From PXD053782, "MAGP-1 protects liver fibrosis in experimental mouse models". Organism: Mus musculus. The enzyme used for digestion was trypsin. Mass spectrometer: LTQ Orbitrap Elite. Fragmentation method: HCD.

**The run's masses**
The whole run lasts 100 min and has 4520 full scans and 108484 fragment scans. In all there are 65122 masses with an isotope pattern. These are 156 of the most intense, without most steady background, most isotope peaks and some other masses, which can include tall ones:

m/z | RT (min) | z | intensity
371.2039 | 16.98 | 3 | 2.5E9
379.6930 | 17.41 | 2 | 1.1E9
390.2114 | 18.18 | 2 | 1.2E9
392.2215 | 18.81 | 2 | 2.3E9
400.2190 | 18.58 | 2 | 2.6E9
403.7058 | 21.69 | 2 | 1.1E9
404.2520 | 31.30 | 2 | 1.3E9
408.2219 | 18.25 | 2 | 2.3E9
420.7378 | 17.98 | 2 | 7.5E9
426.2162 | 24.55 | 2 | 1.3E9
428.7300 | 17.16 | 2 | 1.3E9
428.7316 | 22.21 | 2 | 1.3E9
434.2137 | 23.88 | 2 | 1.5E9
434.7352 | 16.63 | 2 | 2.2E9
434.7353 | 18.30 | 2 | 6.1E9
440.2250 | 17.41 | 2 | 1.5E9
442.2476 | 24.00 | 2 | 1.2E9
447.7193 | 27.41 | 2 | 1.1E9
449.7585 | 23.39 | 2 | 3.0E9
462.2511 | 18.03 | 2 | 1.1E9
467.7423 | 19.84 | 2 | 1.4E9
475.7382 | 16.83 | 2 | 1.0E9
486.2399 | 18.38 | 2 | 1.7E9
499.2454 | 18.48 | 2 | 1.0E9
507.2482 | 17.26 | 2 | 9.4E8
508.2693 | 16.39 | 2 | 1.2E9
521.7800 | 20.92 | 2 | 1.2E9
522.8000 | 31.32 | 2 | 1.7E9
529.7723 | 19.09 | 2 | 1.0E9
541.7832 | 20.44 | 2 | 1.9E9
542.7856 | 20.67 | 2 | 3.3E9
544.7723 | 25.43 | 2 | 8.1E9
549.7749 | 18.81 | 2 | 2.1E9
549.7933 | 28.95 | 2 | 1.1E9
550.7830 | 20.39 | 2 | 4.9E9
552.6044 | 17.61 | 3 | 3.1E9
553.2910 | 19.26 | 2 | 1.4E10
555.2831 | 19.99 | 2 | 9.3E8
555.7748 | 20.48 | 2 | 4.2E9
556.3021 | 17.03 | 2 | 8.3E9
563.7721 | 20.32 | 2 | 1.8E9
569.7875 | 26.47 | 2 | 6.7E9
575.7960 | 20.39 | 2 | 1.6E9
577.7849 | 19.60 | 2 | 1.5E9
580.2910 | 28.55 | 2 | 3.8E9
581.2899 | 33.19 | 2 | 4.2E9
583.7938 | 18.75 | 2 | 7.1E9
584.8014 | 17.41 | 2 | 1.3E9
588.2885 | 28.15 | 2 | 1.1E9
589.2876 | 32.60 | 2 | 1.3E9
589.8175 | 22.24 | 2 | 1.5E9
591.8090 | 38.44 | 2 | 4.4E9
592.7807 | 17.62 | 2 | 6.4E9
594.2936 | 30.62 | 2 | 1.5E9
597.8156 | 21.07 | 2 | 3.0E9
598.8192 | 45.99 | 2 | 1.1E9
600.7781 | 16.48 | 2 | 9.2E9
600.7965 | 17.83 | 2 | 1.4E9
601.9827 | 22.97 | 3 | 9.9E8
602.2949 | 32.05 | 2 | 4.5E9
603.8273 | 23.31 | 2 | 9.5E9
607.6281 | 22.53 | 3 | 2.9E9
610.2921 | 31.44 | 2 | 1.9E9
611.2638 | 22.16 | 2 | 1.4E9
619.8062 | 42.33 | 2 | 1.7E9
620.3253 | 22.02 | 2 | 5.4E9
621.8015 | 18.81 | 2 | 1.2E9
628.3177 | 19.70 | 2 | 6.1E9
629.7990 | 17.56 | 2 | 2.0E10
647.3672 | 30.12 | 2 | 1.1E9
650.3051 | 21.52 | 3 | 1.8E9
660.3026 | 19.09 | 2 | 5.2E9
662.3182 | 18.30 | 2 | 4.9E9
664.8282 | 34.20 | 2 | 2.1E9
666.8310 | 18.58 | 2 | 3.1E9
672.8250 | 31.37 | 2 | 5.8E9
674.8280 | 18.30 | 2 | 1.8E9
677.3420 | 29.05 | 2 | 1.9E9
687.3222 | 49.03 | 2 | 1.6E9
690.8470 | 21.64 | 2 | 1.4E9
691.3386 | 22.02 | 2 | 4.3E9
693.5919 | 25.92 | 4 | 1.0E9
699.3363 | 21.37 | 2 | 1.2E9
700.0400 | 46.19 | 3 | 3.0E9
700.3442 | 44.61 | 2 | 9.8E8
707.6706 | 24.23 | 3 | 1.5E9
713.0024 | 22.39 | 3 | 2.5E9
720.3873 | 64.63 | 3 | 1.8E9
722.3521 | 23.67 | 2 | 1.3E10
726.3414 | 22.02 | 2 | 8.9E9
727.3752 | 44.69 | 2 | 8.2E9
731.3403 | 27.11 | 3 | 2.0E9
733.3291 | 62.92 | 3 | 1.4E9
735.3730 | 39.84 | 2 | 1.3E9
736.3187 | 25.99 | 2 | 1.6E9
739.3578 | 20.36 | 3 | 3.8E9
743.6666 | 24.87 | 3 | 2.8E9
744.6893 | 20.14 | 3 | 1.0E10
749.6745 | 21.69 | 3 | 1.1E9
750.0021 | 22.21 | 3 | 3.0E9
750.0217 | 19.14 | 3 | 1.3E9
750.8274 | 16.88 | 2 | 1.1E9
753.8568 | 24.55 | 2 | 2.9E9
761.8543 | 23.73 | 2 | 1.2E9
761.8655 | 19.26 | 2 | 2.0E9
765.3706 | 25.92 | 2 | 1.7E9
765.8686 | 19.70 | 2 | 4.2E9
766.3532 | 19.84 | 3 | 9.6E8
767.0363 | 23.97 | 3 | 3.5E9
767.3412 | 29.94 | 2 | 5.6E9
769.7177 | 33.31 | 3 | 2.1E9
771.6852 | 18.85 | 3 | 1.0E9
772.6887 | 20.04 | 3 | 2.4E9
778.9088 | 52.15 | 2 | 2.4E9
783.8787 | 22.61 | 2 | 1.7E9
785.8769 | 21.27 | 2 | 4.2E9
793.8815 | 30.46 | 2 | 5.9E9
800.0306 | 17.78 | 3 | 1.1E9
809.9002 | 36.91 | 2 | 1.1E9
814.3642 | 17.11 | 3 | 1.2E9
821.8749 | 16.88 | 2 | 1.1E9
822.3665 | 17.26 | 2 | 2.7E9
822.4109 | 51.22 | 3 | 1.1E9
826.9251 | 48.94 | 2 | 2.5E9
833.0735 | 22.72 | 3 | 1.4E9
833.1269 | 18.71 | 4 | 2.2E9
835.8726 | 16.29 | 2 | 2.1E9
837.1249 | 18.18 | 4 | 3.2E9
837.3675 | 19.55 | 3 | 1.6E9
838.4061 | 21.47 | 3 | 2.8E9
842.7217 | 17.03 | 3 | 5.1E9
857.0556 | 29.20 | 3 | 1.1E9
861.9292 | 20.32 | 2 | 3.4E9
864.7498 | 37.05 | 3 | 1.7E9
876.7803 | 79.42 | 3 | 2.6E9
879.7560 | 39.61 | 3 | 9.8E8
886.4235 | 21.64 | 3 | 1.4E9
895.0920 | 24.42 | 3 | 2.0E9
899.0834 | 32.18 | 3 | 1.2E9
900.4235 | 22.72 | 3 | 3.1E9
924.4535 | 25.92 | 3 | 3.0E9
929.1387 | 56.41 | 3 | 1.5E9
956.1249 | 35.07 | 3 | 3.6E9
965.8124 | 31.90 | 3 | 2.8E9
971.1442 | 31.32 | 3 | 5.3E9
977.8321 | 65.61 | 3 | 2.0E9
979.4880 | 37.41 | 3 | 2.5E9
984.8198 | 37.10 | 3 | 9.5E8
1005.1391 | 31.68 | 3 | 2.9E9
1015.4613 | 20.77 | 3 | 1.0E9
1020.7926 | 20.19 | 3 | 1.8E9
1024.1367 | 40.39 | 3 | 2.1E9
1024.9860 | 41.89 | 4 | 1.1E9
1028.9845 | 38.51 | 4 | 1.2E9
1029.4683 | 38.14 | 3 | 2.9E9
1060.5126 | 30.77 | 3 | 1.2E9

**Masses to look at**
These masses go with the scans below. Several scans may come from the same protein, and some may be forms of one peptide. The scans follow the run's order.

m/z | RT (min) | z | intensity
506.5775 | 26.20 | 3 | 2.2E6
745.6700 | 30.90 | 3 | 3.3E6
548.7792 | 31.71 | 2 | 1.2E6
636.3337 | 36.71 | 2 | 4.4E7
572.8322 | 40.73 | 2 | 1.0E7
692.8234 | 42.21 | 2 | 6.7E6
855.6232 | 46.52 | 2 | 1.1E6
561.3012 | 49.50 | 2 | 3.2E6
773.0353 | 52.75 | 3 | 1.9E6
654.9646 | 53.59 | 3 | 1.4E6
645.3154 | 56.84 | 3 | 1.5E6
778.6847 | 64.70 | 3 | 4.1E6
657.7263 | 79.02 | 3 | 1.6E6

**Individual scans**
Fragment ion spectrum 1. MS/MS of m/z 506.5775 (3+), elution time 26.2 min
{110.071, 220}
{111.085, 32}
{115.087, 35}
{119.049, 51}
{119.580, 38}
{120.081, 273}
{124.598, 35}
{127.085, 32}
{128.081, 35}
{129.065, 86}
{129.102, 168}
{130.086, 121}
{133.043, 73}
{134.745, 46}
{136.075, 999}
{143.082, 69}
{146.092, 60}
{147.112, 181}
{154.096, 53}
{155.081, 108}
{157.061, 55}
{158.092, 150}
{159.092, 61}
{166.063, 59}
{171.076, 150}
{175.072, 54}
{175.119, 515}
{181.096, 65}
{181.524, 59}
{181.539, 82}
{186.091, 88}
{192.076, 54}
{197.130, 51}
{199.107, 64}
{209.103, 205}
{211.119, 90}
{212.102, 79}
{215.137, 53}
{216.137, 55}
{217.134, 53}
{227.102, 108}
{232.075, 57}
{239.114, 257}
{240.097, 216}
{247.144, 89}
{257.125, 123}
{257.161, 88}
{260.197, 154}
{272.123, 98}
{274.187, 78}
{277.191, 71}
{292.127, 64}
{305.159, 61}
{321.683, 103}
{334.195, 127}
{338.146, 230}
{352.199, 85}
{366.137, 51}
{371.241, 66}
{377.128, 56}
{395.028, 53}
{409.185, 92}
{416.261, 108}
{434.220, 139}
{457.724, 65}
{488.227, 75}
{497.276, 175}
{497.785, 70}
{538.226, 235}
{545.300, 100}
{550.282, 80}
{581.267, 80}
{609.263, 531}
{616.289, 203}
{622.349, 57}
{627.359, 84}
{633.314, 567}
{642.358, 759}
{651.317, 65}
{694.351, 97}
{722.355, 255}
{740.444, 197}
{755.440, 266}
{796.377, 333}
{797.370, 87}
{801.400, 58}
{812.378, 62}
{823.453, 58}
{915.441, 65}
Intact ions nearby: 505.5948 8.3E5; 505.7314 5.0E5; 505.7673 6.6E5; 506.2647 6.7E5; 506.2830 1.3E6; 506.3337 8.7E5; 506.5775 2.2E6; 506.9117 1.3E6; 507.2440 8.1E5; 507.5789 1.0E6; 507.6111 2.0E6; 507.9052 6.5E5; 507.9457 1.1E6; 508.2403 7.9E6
Candidate: AHEAEALYQAC[Carbamidomethyl]VR
Match confidence: 99%
Protein: GEM-interacting protein (Gmip, Q6PGG2)
Fragment matches: 110.071 [imm H], 133.043 [imm C(cam)], 136.075 [imm Y], 158.092 [y1-NH3], 175.119 [y1], 209.103 [b2], 232.075 [int. AC[Carbamidomethyl]], 257.161 [y2-NH3], 272.123 [int. AEA], 274.187 [y2], 292.127 [int. YQ], 338.146 [b3], 409.185 [b4], 434.220 [y3], 488.227 [y4-NH3], 538.226 [b5], 581.267 [a6], 609.263 [b6], 616.289 [y5-NH3], 633.314 [y5], 796.377 [y6]

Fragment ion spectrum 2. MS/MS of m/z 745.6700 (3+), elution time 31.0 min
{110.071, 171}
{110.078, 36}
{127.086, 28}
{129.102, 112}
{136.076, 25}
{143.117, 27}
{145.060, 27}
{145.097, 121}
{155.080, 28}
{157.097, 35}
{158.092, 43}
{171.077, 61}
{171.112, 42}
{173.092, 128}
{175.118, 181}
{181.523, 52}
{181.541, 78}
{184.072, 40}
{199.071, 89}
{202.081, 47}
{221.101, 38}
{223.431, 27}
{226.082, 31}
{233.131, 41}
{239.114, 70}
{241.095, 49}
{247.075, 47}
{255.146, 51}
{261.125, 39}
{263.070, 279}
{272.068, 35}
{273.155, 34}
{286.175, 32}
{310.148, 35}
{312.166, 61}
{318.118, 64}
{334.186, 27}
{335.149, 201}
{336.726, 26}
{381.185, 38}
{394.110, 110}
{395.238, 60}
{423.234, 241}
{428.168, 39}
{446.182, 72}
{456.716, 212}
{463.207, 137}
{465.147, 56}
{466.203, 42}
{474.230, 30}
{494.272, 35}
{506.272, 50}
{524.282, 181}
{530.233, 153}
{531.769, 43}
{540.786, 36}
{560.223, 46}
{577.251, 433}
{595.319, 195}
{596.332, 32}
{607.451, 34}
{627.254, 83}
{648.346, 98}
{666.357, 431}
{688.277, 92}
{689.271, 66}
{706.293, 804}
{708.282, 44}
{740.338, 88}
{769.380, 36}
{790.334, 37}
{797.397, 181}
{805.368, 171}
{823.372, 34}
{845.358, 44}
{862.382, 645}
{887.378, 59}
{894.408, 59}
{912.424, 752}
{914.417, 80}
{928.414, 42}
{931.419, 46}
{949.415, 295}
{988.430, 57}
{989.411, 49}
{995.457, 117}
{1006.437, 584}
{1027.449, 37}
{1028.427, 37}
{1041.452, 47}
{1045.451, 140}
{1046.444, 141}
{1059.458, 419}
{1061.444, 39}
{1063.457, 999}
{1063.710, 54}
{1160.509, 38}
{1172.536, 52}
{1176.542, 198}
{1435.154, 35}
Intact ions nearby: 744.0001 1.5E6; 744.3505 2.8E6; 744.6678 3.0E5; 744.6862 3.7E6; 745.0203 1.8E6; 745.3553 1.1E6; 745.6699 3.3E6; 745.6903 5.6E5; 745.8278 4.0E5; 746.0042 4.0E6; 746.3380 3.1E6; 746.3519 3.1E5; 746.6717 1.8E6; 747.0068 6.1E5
Candidate: TAIHTAAMDM[Oxidation]LGGSGVENQC[Carbamidomethyl]R
Match confidence: 99%
Protein: Hydroxysteroid dehydrogenase-like protein 2 (Hsdl2, Q2TPA8)
Fragment matches: 110.071 [imm H], 129.102 [int. GV-CO], 143.117 [int. LG-CO], 145.060 [int. GS], 145.097 [a2], 155.080 [b2-H2O], 157.097 [int. GV], 158.092 [y1-NH3], 171.112 [int. LG], 173.092 [b2], 175.118 [y1], 184.072 [int. GGS-H2O], 202.081 [int. GGS], 221.101 [int. HT-H2O], 233.131 [int. M[Oxidation]L-CO], 239.114 [int. HT], 247.075 [int. MD], 261.125 [int. M[Oxidation]L], 263.070 [int. DM[Oxidation]], 286.175 [b3], 335.149 [y2], 381.185 [int. HTAA], 394.110 [int. MDM[Oxidation]], 395.238 [a4], 423.234 [b4], 446.182 [y3-NH3], 456.716 [b9(2+)], 463.207 [y3], 465.147 [int. AMDM[Oxidation]], 466.203 [y8-H2O(2+)], 506.272 [b5-H2O], 524.282 [b5], 530.233 [b10(2+)], 560.223 [y4-NH3], 577.251 [y4], 595.319 [b6], 648.346 [b7-H2O], 666.357 [b7], 688.277 [y5-H2O], 689.271 [y5-NH3], 706.293 [y5], 797.397 [b8], 805.368 [y6], 845.358 [y7-NH3], 862.382 [y7], 894.408 [b9-H2O], 912.424 [b9], 949.415 [y8], 988.430 [y9-H2O], 989.411 [y9-NH3], 995.457 [b10-CH4SO], 1006.437 [y9], 1041.452 [b10-H2O], 1045.451 [y10-H2O], 1059.458 [b10], 1063.457 [y10], 1172.536 [b11], 1176.542 [y11]

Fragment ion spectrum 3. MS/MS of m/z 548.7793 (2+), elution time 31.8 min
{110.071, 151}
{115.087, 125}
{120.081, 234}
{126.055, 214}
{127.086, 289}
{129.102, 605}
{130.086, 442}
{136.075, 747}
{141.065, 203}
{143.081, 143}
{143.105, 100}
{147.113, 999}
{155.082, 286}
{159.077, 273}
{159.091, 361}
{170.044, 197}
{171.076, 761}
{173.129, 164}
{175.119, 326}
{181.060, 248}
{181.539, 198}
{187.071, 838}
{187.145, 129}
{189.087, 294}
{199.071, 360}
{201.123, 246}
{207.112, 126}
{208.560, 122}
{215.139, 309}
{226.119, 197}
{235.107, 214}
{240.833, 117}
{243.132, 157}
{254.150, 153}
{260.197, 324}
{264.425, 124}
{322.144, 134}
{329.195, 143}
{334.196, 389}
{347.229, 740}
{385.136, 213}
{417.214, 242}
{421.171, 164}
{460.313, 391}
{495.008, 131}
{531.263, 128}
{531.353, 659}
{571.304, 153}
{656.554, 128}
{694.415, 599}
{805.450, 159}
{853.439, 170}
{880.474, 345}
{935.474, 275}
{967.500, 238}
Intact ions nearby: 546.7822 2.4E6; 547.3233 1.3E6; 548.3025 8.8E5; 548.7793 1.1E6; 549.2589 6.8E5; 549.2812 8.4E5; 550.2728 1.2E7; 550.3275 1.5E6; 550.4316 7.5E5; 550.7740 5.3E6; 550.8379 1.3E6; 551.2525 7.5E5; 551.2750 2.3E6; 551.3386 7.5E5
Candidate: ESGEYAISIK
Match confidence: 99%
Protein: Guanine nucleotide exchange factor VAV3 (Vav3, Q9R0C8)
Fragment matches: 129.102 [y1-H2O], 130.086 [y1-NH3], 136.075 [imm Y], 147.113 [y1], 159.077 [int. GE-CO], 173.129 [int. IS-CO], 187.071 [int. GE], 189.087 [a2], 199.071 [b2-H2O], 201.123 [int. IS], 207.112 [int. YA-CO], 235.107 [int. YA], 260.197 [y2], 347.229 [y3], 385.136 [b4-H2O], 421.171 [int. GEYA], 460.313 [y4], 531.353 [y5], 694.415 [y6], 805.450 [y7-H2O], 880.474 [y8], 967.500 [y9]

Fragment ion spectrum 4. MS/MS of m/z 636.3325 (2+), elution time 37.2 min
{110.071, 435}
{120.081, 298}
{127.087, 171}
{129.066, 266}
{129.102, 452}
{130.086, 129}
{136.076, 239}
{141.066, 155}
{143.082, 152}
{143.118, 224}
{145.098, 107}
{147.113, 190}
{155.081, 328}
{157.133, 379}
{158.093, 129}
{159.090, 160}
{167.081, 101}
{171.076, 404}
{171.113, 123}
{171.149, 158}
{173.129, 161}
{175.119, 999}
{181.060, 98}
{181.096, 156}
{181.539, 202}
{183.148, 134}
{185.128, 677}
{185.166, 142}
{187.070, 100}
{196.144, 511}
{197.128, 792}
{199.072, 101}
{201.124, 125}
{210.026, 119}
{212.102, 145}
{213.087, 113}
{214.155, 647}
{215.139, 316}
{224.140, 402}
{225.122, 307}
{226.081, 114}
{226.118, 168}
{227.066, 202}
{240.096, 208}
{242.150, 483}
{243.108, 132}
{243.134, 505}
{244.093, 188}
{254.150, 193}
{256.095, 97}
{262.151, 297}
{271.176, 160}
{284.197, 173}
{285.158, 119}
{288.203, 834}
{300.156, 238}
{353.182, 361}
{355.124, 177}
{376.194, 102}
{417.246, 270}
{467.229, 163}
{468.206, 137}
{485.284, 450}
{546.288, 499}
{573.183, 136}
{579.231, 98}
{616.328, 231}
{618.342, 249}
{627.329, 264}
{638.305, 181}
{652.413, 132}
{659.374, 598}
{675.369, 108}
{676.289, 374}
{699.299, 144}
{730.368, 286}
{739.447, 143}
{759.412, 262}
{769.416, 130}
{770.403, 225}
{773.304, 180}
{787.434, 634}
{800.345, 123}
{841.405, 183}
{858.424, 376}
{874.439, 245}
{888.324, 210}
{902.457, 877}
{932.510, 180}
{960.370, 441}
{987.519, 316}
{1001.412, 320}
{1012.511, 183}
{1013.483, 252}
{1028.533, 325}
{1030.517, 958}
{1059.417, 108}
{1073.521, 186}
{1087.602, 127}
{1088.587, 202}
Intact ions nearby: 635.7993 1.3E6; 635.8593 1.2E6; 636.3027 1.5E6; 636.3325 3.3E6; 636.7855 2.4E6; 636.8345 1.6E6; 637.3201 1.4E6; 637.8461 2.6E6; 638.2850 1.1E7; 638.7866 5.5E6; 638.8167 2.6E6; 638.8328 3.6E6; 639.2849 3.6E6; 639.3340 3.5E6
Candidate: QLQDQLEEIR
Match confidence: 99%
Protein: Ras association domain-containing protein 8 (Rassf8, Q8CJ96)
Fragment matches: 158.093 [y1-NH3], 175.119 [y1], 214.155 [a2], 224.140 [b2-H2O], 225.122 [b2-NH3], 242.150 [b2], 271.176 [y2-NH3], 288.203 [y2], 353.182 [b3-NH3], 417.246 [y3], 467.229 [b4-H2O], 468.206 [b4-NH3], 546.288 [y4], 627.329 [precursor-H2O(2+)], 659.374 [y5], 769.416 [y6-H2O], 770.403 [y6-NH3], 787.434 [y6], 902.457 [y7], 1012.511 [y8-H2O], 1013.483 [y8-NH3], 1030.517 [y8]
Probably co-isolated: IEGIQNMPNVR (2+, m/z 635.83): 243.134 [b2], 300.156 [b3], 485.284 [y4], 616.328 [y5], 730.368 [y6], 858.424 [y7], 1028.533 [y9]

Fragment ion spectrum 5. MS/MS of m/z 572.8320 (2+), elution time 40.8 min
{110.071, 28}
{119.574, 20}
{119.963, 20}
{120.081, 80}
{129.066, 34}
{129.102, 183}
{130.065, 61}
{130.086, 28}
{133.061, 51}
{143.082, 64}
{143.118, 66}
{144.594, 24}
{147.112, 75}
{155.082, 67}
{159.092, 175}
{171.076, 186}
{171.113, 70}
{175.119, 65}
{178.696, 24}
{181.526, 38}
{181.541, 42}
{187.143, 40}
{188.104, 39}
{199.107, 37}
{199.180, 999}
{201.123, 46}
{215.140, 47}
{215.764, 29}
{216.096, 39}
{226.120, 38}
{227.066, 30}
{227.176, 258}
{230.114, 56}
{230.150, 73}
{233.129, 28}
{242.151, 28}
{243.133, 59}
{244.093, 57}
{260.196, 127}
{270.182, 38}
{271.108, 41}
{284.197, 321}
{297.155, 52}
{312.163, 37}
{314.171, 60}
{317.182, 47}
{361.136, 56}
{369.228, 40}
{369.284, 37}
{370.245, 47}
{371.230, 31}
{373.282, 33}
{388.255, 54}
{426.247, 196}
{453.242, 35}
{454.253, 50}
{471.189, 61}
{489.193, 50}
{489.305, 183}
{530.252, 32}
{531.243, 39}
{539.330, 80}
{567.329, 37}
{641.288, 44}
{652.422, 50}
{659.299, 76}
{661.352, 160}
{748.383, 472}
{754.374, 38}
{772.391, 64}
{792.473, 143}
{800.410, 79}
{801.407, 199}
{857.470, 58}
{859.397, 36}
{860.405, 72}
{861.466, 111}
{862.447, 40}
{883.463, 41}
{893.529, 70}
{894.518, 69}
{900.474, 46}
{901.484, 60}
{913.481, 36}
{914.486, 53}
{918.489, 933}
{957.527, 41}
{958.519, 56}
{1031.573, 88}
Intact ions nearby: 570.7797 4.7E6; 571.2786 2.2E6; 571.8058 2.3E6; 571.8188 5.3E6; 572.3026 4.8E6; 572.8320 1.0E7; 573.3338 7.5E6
Candidate: IIGLSGDTQLK
Match confidence: 99%
Protein: Interferon-induced helicase C domain-containing protein 1 (Ifih1, Q8R5F7)
Fragment matches: 129.102 [y1-H2O], 130.086 [y1-NH3], 143.118 [int. IG-CO], 147.112 [y1], 171.113 [int. IG], 199.180 [a2], 201.123 [int. LS], 227.176 [b2], 230.114 [int. TQ], 242.151 [int. QL], 260.196 [y2], 284.197 [b3], 361.136 [int. SGDT], 370.245 [y3-H2O], 371.230 [y3-NH3], 388.255 [y3], 489.305 [y4], 661.352 [y6], 748.383 [y7], 861.466 [y8], 900.474 [y9-H2O], 918.489 [y9], 1031.573 [y10]

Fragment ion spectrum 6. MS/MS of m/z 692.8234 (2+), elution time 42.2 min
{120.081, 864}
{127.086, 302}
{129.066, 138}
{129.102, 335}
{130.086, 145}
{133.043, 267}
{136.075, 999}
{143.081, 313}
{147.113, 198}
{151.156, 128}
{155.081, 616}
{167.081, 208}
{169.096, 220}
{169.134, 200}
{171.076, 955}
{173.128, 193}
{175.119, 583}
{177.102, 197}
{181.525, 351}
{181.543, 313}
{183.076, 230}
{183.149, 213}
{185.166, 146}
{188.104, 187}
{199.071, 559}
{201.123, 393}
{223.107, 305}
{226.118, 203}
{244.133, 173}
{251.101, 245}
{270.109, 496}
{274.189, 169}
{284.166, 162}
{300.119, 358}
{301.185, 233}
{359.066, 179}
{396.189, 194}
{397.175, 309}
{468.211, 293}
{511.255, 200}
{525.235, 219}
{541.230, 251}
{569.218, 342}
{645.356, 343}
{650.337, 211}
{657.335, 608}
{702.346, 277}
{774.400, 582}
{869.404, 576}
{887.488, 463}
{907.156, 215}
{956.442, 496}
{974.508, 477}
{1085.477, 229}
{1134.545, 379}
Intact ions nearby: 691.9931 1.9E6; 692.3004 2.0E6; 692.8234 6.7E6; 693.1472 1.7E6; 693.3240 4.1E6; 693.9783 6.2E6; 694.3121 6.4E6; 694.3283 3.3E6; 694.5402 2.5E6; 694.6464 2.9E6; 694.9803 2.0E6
Candidate: YSC[Carbamidomethyl]SLEEEIVR
Match confidence: 99%
Protein: Ras association domain-containing protein 8 (Rassf8, Q8CJ96)
Fragment matches: 133.043 [imm C(cam)], 136.075 [imm Y], 175.119 [y1], 223.107 [a2], 251.101 [b2], 274.189 [y2], 645.356 [y5], 774.400 [y6], 887.488 [y7], 974.508 [y8], 1134.545 [y9]

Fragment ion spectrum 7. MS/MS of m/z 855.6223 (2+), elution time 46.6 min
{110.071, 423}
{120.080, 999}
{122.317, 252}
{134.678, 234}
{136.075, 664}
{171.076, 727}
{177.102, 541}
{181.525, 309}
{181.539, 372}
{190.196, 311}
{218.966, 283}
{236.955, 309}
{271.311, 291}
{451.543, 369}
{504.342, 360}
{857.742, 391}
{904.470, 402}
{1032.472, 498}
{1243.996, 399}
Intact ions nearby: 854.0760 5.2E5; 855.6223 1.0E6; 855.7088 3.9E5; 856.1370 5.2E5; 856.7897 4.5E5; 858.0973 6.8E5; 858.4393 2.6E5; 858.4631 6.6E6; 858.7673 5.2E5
Candidate: unidentified

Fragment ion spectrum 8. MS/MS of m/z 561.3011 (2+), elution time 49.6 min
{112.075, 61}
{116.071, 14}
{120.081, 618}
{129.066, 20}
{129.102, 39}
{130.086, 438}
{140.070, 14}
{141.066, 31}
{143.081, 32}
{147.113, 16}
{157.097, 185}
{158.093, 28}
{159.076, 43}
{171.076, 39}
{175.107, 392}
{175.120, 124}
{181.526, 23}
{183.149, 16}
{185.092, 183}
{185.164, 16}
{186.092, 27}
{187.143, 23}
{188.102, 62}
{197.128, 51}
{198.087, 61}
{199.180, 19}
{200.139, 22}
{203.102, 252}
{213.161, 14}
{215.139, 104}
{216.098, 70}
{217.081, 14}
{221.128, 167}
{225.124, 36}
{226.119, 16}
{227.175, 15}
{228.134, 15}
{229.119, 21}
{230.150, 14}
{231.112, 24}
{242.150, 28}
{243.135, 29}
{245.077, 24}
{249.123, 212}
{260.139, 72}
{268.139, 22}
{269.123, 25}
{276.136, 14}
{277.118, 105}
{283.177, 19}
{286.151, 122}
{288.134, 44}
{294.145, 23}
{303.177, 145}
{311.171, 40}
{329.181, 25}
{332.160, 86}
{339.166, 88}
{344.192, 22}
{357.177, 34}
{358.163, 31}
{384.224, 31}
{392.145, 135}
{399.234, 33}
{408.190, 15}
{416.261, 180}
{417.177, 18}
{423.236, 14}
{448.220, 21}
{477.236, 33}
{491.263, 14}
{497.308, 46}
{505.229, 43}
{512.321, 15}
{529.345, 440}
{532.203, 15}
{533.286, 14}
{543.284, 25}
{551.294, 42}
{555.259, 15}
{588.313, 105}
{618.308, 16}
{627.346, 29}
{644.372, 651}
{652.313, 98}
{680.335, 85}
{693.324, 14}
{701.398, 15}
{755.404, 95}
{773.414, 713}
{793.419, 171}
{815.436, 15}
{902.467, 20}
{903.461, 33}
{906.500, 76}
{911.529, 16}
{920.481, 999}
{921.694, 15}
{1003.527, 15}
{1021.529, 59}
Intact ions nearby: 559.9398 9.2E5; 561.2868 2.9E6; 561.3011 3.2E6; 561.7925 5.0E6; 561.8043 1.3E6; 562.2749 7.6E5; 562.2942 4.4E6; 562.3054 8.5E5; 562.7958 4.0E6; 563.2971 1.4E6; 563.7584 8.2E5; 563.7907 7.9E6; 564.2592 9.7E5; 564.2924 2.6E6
Candidate: NTILEQFTR
Match confidence: 99%
Protein: Interferon-induced helicase C domain-containing protein 1 (Ifih1, Q8R5F7)
Fragment matches: 120.081 [imm F], 158.093 [y1-NH3], 175.120 [y1], 188.102 [a2], 198.087 [b2-H2O], 216.098 [b2], 311.171 [b3-H2O], 329.181 [b3], 332.160 [y5-NH3(2+)], 423.236 [y3], 533.286 [y4-H2O], 551.294 [y4], 680.335 [y5], 793.419 [y6], 906.500 [y7]
Probably co-isolated: TTFEDLIQR (2+, m/z 561.79): 203.102 [b2], 303.177 [y2], 416.261 [y3], 529.345 [y4], 644.372 [y5], 773.414 [y6], 920.481 [y7], 1021.529 [y8]

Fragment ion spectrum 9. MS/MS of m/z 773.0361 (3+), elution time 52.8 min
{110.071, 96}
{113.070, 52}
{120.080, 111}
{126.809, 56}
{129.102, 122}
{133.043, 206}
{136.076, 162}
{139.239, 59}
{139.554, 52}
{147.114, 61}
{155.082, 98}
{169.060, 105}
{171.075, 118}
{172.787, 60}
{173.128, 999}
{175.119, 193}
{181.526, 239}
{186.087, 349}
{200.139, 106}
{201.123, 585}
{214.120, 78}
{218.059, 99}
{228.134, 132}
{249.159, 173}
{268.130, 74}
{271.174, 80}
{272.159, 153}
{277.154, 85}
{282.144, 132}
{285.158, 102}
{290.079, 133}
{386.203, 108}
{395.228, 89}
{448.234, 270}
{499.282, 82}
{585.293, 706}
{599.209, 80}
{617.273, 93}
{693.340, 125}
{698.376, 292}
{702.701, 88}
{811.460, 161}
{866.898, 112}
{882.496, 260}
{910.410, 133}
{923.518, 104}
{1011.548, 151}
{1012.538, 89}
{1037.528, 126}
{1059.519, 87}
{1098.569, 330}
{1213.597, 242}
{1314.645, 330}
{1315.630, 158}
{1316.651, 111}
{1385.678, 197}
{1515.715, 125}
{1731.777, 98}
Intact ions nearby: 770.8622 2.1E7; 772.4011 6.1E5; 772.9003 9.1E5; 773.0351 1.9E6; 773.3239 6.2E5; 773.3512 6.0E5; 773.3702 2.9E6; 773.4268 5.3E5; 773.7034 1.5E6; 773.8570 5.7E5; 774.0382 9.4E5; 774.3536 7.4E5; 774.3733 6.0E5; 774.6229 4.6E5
Candidate: TVANLSGC[Carbamidomethyl]EATDSEALIHC[Carbamidomethyl]LR
Match confidence: 99%
Protein: Pyrethroid hydrolase Ces2a (Ces2a, Q8QZR3)
Fragment matches: 110.071 [imm H], 133.043 [imm C(cam)], 173.128 [a2], 175.119 [y1], 186.087 [int. AN], 200.139 [int. NL-CO], 201.123 [b2], 218.059 [int. GC[Carbamidomethyl]], 228.134 [int. NL], 271.174 [y2-NH3], 272.159 [b3], 290.079 [int. C[Carbamidomethyl]E], 386.203 [b4], 448.234 [y3], 499.282 [b5], 585.293 [y4], 693.340 [y12(2+)], 698.376 [y5], 811.460 [y6], 882.496 [y7], 1011.548 [y8], 1098.569 [y9], 1213.597 [y10], 1314.645 [y11], 1385.678 [y12], 1731.777 [y15]

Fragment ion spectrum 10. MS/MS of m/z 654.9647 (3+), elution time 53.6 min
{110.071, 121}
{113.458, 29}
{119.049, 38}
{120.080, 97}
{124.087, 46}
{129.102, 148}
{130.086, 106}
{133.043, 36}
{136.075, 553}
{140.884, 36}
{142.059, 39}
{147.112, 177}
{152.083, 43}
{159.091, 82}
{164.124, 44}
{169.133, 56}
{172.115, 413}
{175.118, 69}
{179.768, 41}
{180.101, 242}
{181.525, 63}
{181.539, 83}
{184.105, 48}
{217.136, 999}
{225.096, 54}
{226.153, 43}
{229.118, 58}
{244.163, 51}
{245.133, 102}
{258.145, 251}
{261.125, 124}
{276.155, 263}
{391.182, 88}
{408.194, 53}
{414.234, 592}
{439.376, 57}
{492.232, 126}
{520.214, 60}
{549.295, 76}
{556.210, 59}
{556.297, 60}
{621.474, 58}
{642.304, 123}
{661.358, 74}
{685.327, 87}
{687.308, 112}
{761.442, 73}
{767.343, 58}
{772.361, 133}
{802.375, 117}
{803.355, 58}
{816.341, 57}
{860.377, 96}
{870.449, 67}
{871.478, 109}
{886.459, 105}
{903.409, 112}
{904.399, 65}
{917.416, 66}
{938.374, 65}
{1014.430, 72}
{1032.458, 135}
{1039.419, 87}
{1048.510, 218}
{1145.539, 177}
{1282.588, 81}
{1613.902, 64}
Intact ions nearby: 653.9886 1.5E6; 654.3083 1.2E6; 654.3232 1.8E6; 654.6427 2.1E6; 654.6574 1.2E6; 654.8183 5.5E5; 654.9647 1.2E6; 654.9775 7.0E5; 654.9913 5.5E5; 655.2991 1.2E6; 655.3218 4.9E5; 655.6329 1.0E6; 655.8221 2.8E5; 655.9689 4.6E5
Candidate: MIDAYSHLETFYTDEK
Match confidence: 99%
Protein: Interferon-induced helicase C domain-containing protein 1 (Ifih1, Q8R5F7)
Fragment matches: 110.071 [imm H], 120.080 [imm F], 129.102 [y1-H2O], 130.086 [y1-NH3], 136.075 [imm Y], 147.112 [y1], 217.136 [a2], 229.118 [int. ID], 245.133 [b2], 258.145 [y2-H2O], 276.155 [y2], 391.182 [y3], 492.232 [y4], 685.327 [y11(2+)], 802.375 [y6], 903.409 [y7], 1014.430 [y8-H2O], 1032.458 [y8], 1145.539 [y9], 1282.588 [y10]

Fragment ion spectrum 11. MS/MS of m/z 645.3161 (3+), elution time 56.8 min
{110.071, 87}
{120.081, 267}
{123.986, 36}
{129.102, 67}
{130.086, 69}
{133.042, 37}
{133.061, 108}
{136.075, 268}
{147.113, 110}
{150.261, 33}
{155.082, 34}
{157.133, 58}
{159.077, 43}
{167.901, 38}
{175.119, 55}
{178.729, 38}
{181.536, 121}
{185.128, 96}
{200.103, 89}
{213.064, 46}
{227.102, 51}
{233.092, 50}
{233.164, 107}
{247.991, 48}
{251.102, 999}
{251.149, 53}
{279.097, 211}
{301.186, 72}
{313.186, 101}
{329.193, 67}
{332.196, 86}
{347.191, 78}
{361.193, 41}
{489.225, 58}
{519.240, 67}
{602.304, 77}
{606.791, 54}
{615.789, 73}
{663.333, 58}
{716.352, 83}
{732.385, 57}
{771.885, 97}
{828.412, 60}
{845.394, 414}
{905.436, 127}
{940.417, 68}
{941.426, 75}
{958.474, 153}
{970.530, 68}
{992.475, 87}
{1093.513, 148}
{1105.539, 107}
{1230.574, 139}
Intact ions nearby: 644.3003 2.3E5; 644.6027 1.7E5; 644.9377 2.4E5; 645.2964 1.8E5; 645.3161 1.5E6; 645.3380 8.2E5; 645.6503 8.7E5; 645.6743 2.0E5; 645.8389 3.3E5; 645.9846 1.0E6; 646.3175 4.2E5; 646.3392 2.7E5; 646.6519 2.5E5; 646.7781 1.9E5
Candidate: DYLAQIHTMESGLQAEK
Match confidence: 99%
Protein: Ras association domain-containing protein 8 (Rassf8, Q8CJ96)
Fragment matches: 110.071 [imm H], 129.102 [y1-H2O], 130.086 [y1-NH3], 136.075 [imm Y], 147.113 [y1], 200.103 [int. AQ], 251.102 [a2], 251.149 [int. IH], 279.097 [b2], 313.186 [int. LAQ], 347.191 [y3], 606.791 [y11-H2O(2+)], 615.789 [y11(2+)], 663.333 [y12-H2O(2+)], 732.385 [y7], 771.885 [y14(2+)], 828.412 [y15(2+)], 992.475 [y9], 1093.513 [y10], 1230.574 [y11]
Probably co-isolated: LAFIENLC[Carbamidomethyl]GPR (2+, m/z 645.34): 175.119 [y1], 185.128 [b2], 329.193 [y3], 332.196 [b3], 489.225 [y4], 602.304 [y5], 716.352 [y6], 845.394 [y7], 958.474 [y8], 1105.539 [y9]

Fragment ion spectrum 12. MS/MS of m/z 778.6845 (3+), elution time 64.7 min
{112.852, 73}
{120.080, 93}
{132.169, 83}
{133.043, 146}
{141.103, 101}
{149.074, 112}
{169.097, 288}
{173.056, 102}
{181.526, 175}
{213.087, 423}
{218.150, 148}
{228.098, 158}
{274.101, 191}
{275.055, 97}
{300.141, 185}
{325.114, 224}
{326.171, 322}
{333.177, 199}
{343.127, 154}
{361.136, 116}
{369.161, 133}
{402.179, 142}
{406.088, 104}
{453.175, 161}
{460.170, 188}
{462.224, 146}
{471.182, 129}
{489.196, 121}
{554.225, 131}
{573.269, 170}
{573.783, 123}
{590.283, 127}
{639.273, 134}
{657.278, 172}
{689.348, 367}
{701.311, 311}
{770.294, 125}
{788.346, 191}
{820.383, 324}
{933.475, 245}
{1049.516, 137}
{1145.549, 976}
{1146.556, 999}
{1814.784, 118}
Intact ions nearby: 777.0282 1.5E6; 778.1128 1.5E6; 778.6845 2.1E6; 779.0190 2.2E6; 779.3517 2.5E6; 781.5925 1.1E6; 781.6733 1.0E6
Candidate: DGTSQPAMC[Carbamidomethyl]LQPDIMNLEDAK
Match confidence: 99%
Protein: Pyrethroid hydrolase Ces2a (Ces2a, Q8QZR3)
Fragment matches: 133.043 [imm C(cam)], 141.103 [int. PA-CO], 169.097 [int. PA], 173.056 [b2], 213.087 [int. PD], 218.150 [y2], 274.101 [b3], 326.171 [int. PDI], 333.177 [y3], 343.127 [b4-H2O], 361.136 [b4], 402.179 [y7-NH3(2+)], 460.170 [int. PAMC[Carbamidomethyl]], 462.224 [y4], 471.182 [b5-H2O], 489.196 [b5], 573.269 [y10(2+)], 639.273 [b7-H2O], 657.278 [b7], 689.348 [y6], 701.311 [int. PAMC[Carbamidomethyl]LQ], 820.383 [y7], 933.475 [y8], 1145.549 [y10], 1146.556 [y10 13C]

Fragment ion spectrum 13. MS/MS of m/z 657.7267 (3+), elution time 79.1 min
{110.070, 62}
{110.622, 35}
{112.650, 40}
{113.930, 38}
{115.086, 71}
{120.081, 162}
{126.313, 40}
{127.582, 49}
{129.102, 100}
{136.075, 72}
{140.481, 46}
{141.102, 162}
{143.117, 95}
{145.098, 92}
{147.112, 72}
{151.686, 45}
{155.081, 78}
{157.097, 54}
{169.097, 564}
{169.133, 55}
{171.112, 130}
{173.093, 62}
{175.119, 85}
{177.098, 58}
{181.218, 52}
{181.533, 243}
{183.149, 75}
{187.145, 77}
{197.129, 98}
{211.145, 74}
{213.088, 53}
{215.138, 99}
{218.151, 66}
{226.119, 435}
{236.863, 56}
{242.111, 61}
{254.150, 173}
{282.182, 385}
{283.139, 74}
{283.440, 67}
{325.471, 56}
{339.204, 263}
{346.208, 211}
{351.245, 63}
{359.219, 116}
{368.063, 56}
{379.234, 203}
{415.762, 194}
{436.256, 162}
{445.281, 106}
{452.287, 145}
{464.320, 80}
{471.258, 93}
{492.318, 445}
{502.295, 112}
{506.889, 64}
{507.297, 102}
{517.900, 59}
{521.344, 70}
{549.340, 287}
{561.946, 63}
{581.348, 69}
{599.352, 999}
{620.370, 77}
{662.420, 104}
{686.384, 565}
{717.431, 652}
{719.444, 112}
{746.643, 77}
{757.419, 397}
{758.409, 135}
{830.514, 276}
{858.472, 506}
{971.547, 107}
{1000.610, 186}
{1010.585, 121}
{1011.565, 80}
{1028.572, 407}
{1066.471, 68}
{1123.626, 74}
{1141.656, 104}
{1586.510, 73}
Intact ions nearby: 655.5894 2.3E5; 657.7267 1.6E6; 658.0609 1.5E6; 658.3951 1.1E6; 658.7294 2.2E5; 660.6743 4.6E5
Candidate: PAIPLPQILGLTASPGVGAAK
Match confidence: 99%
Protein: Interferon-induced helicase C domain-containing protein 1 (Ifih1, Q8R5F7)
Fragment matches: 129.102 [y1-H2O], 141.102 [a2], 143.117 [int. LG-CO], 145.098 [y3(2+)], 147.112 [y1], 155.081 [int. PG], 157.097 [int. GV], 169.097 [b2], 171.112 [int. LG], 173.093 [int. TA], 183.149 [int. IP-CO], 187.145 [int. LT-CO], 197.129 [int. LT-H2O], 211.145 [int. IP], 215.138 [int. LT], 218.151 [y2], 226.119 [int. PQ], 242.111 [int. SPG], 254.150 [int. PGV], 282.182 [b3], 339.204 [int. LPQ], 346.208 [y4], 379.234 [b4], 436.256 [int. PLPQ], 445.281 [y5], 452.287 [int. LPQI], 464.320 [a5], 492.318 [b5], 502.295 [y6], 549.340 [int. PLPQI], 599.352 [y7], 662.420 [int. PLPQIL], 686.384 [y8], 717.431 [b7], 757.419 [y9], 830.514 [b8], 858.472 [y10], 971.547 [y11], 1000.610 [b10], 1028.572 [y12], 1141.656 [y13]

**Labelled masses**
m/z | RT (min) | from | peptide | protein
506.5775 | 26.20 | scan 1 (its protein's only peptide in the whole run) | AHEAEALYQAC[Carbamidomethyl]VR | Gmip (rests on one peptide)
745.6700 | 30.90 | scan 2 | TAIHTAAMDM[Oxidation]LGGSGVENQC[Carbamidomethyl]R | Hsdl2
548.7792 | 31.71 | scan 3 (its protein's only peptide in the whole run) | ESGEYAISIK | Vav3 (rests on one peptide)
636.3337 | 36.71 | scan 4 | QLQDQLEEIR | Rassf8
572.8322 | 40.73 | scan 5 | IIGLSGDTQLK | Ifih1
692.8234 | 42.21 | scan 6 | YSC[Carbamidomethyl]SLEEEIVR | Rassf8
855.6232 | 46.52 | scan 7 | unknown | -
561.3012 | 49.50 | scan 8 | NTILEQFTR | Ifih1
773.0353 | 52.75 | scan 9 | TVANLSGC[Carbamidomethyl]EATDSEALIHC[Carbamidomethyl]LR | Ces2a
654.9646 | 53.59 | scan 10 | MIDAYSHLETFYTDEK | Ifih1
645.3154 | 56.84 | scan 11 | DYLAQIHTMESGLQAEK | Rassf8
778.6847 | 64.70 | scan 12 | DGTSQPAMC[Carbamidomethyl]LQPDIMNLEDAK | Ces2a
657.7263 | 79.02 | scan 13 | PAIPLPQILGLTASPGVGAAK | Ifih1

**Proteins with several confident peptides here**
- Scans 4, 6 and 11: 3 peptides of Ras association domain-containing protein 8 (Rassf8, Q8CJ96). These scans cover residues 198-208, 239-248 and 260-276 of its 419 residues.
- Scans 5, 8, 10 and 13: 4 peptides of Interferon-induced helicase C domain-containing protein 1 (Ifih1, Q8R5F7). These scans cover residues 388-398, 478-498, 620-635 and 706-714 of its 1025 residues.
- Scans 9 and 12: 2 peptides of Pyrethroid hydrolase Ces2a (Ces2a, Q8QZR3). These scans cover residues 87-107 and 272-292 of its 558 residues.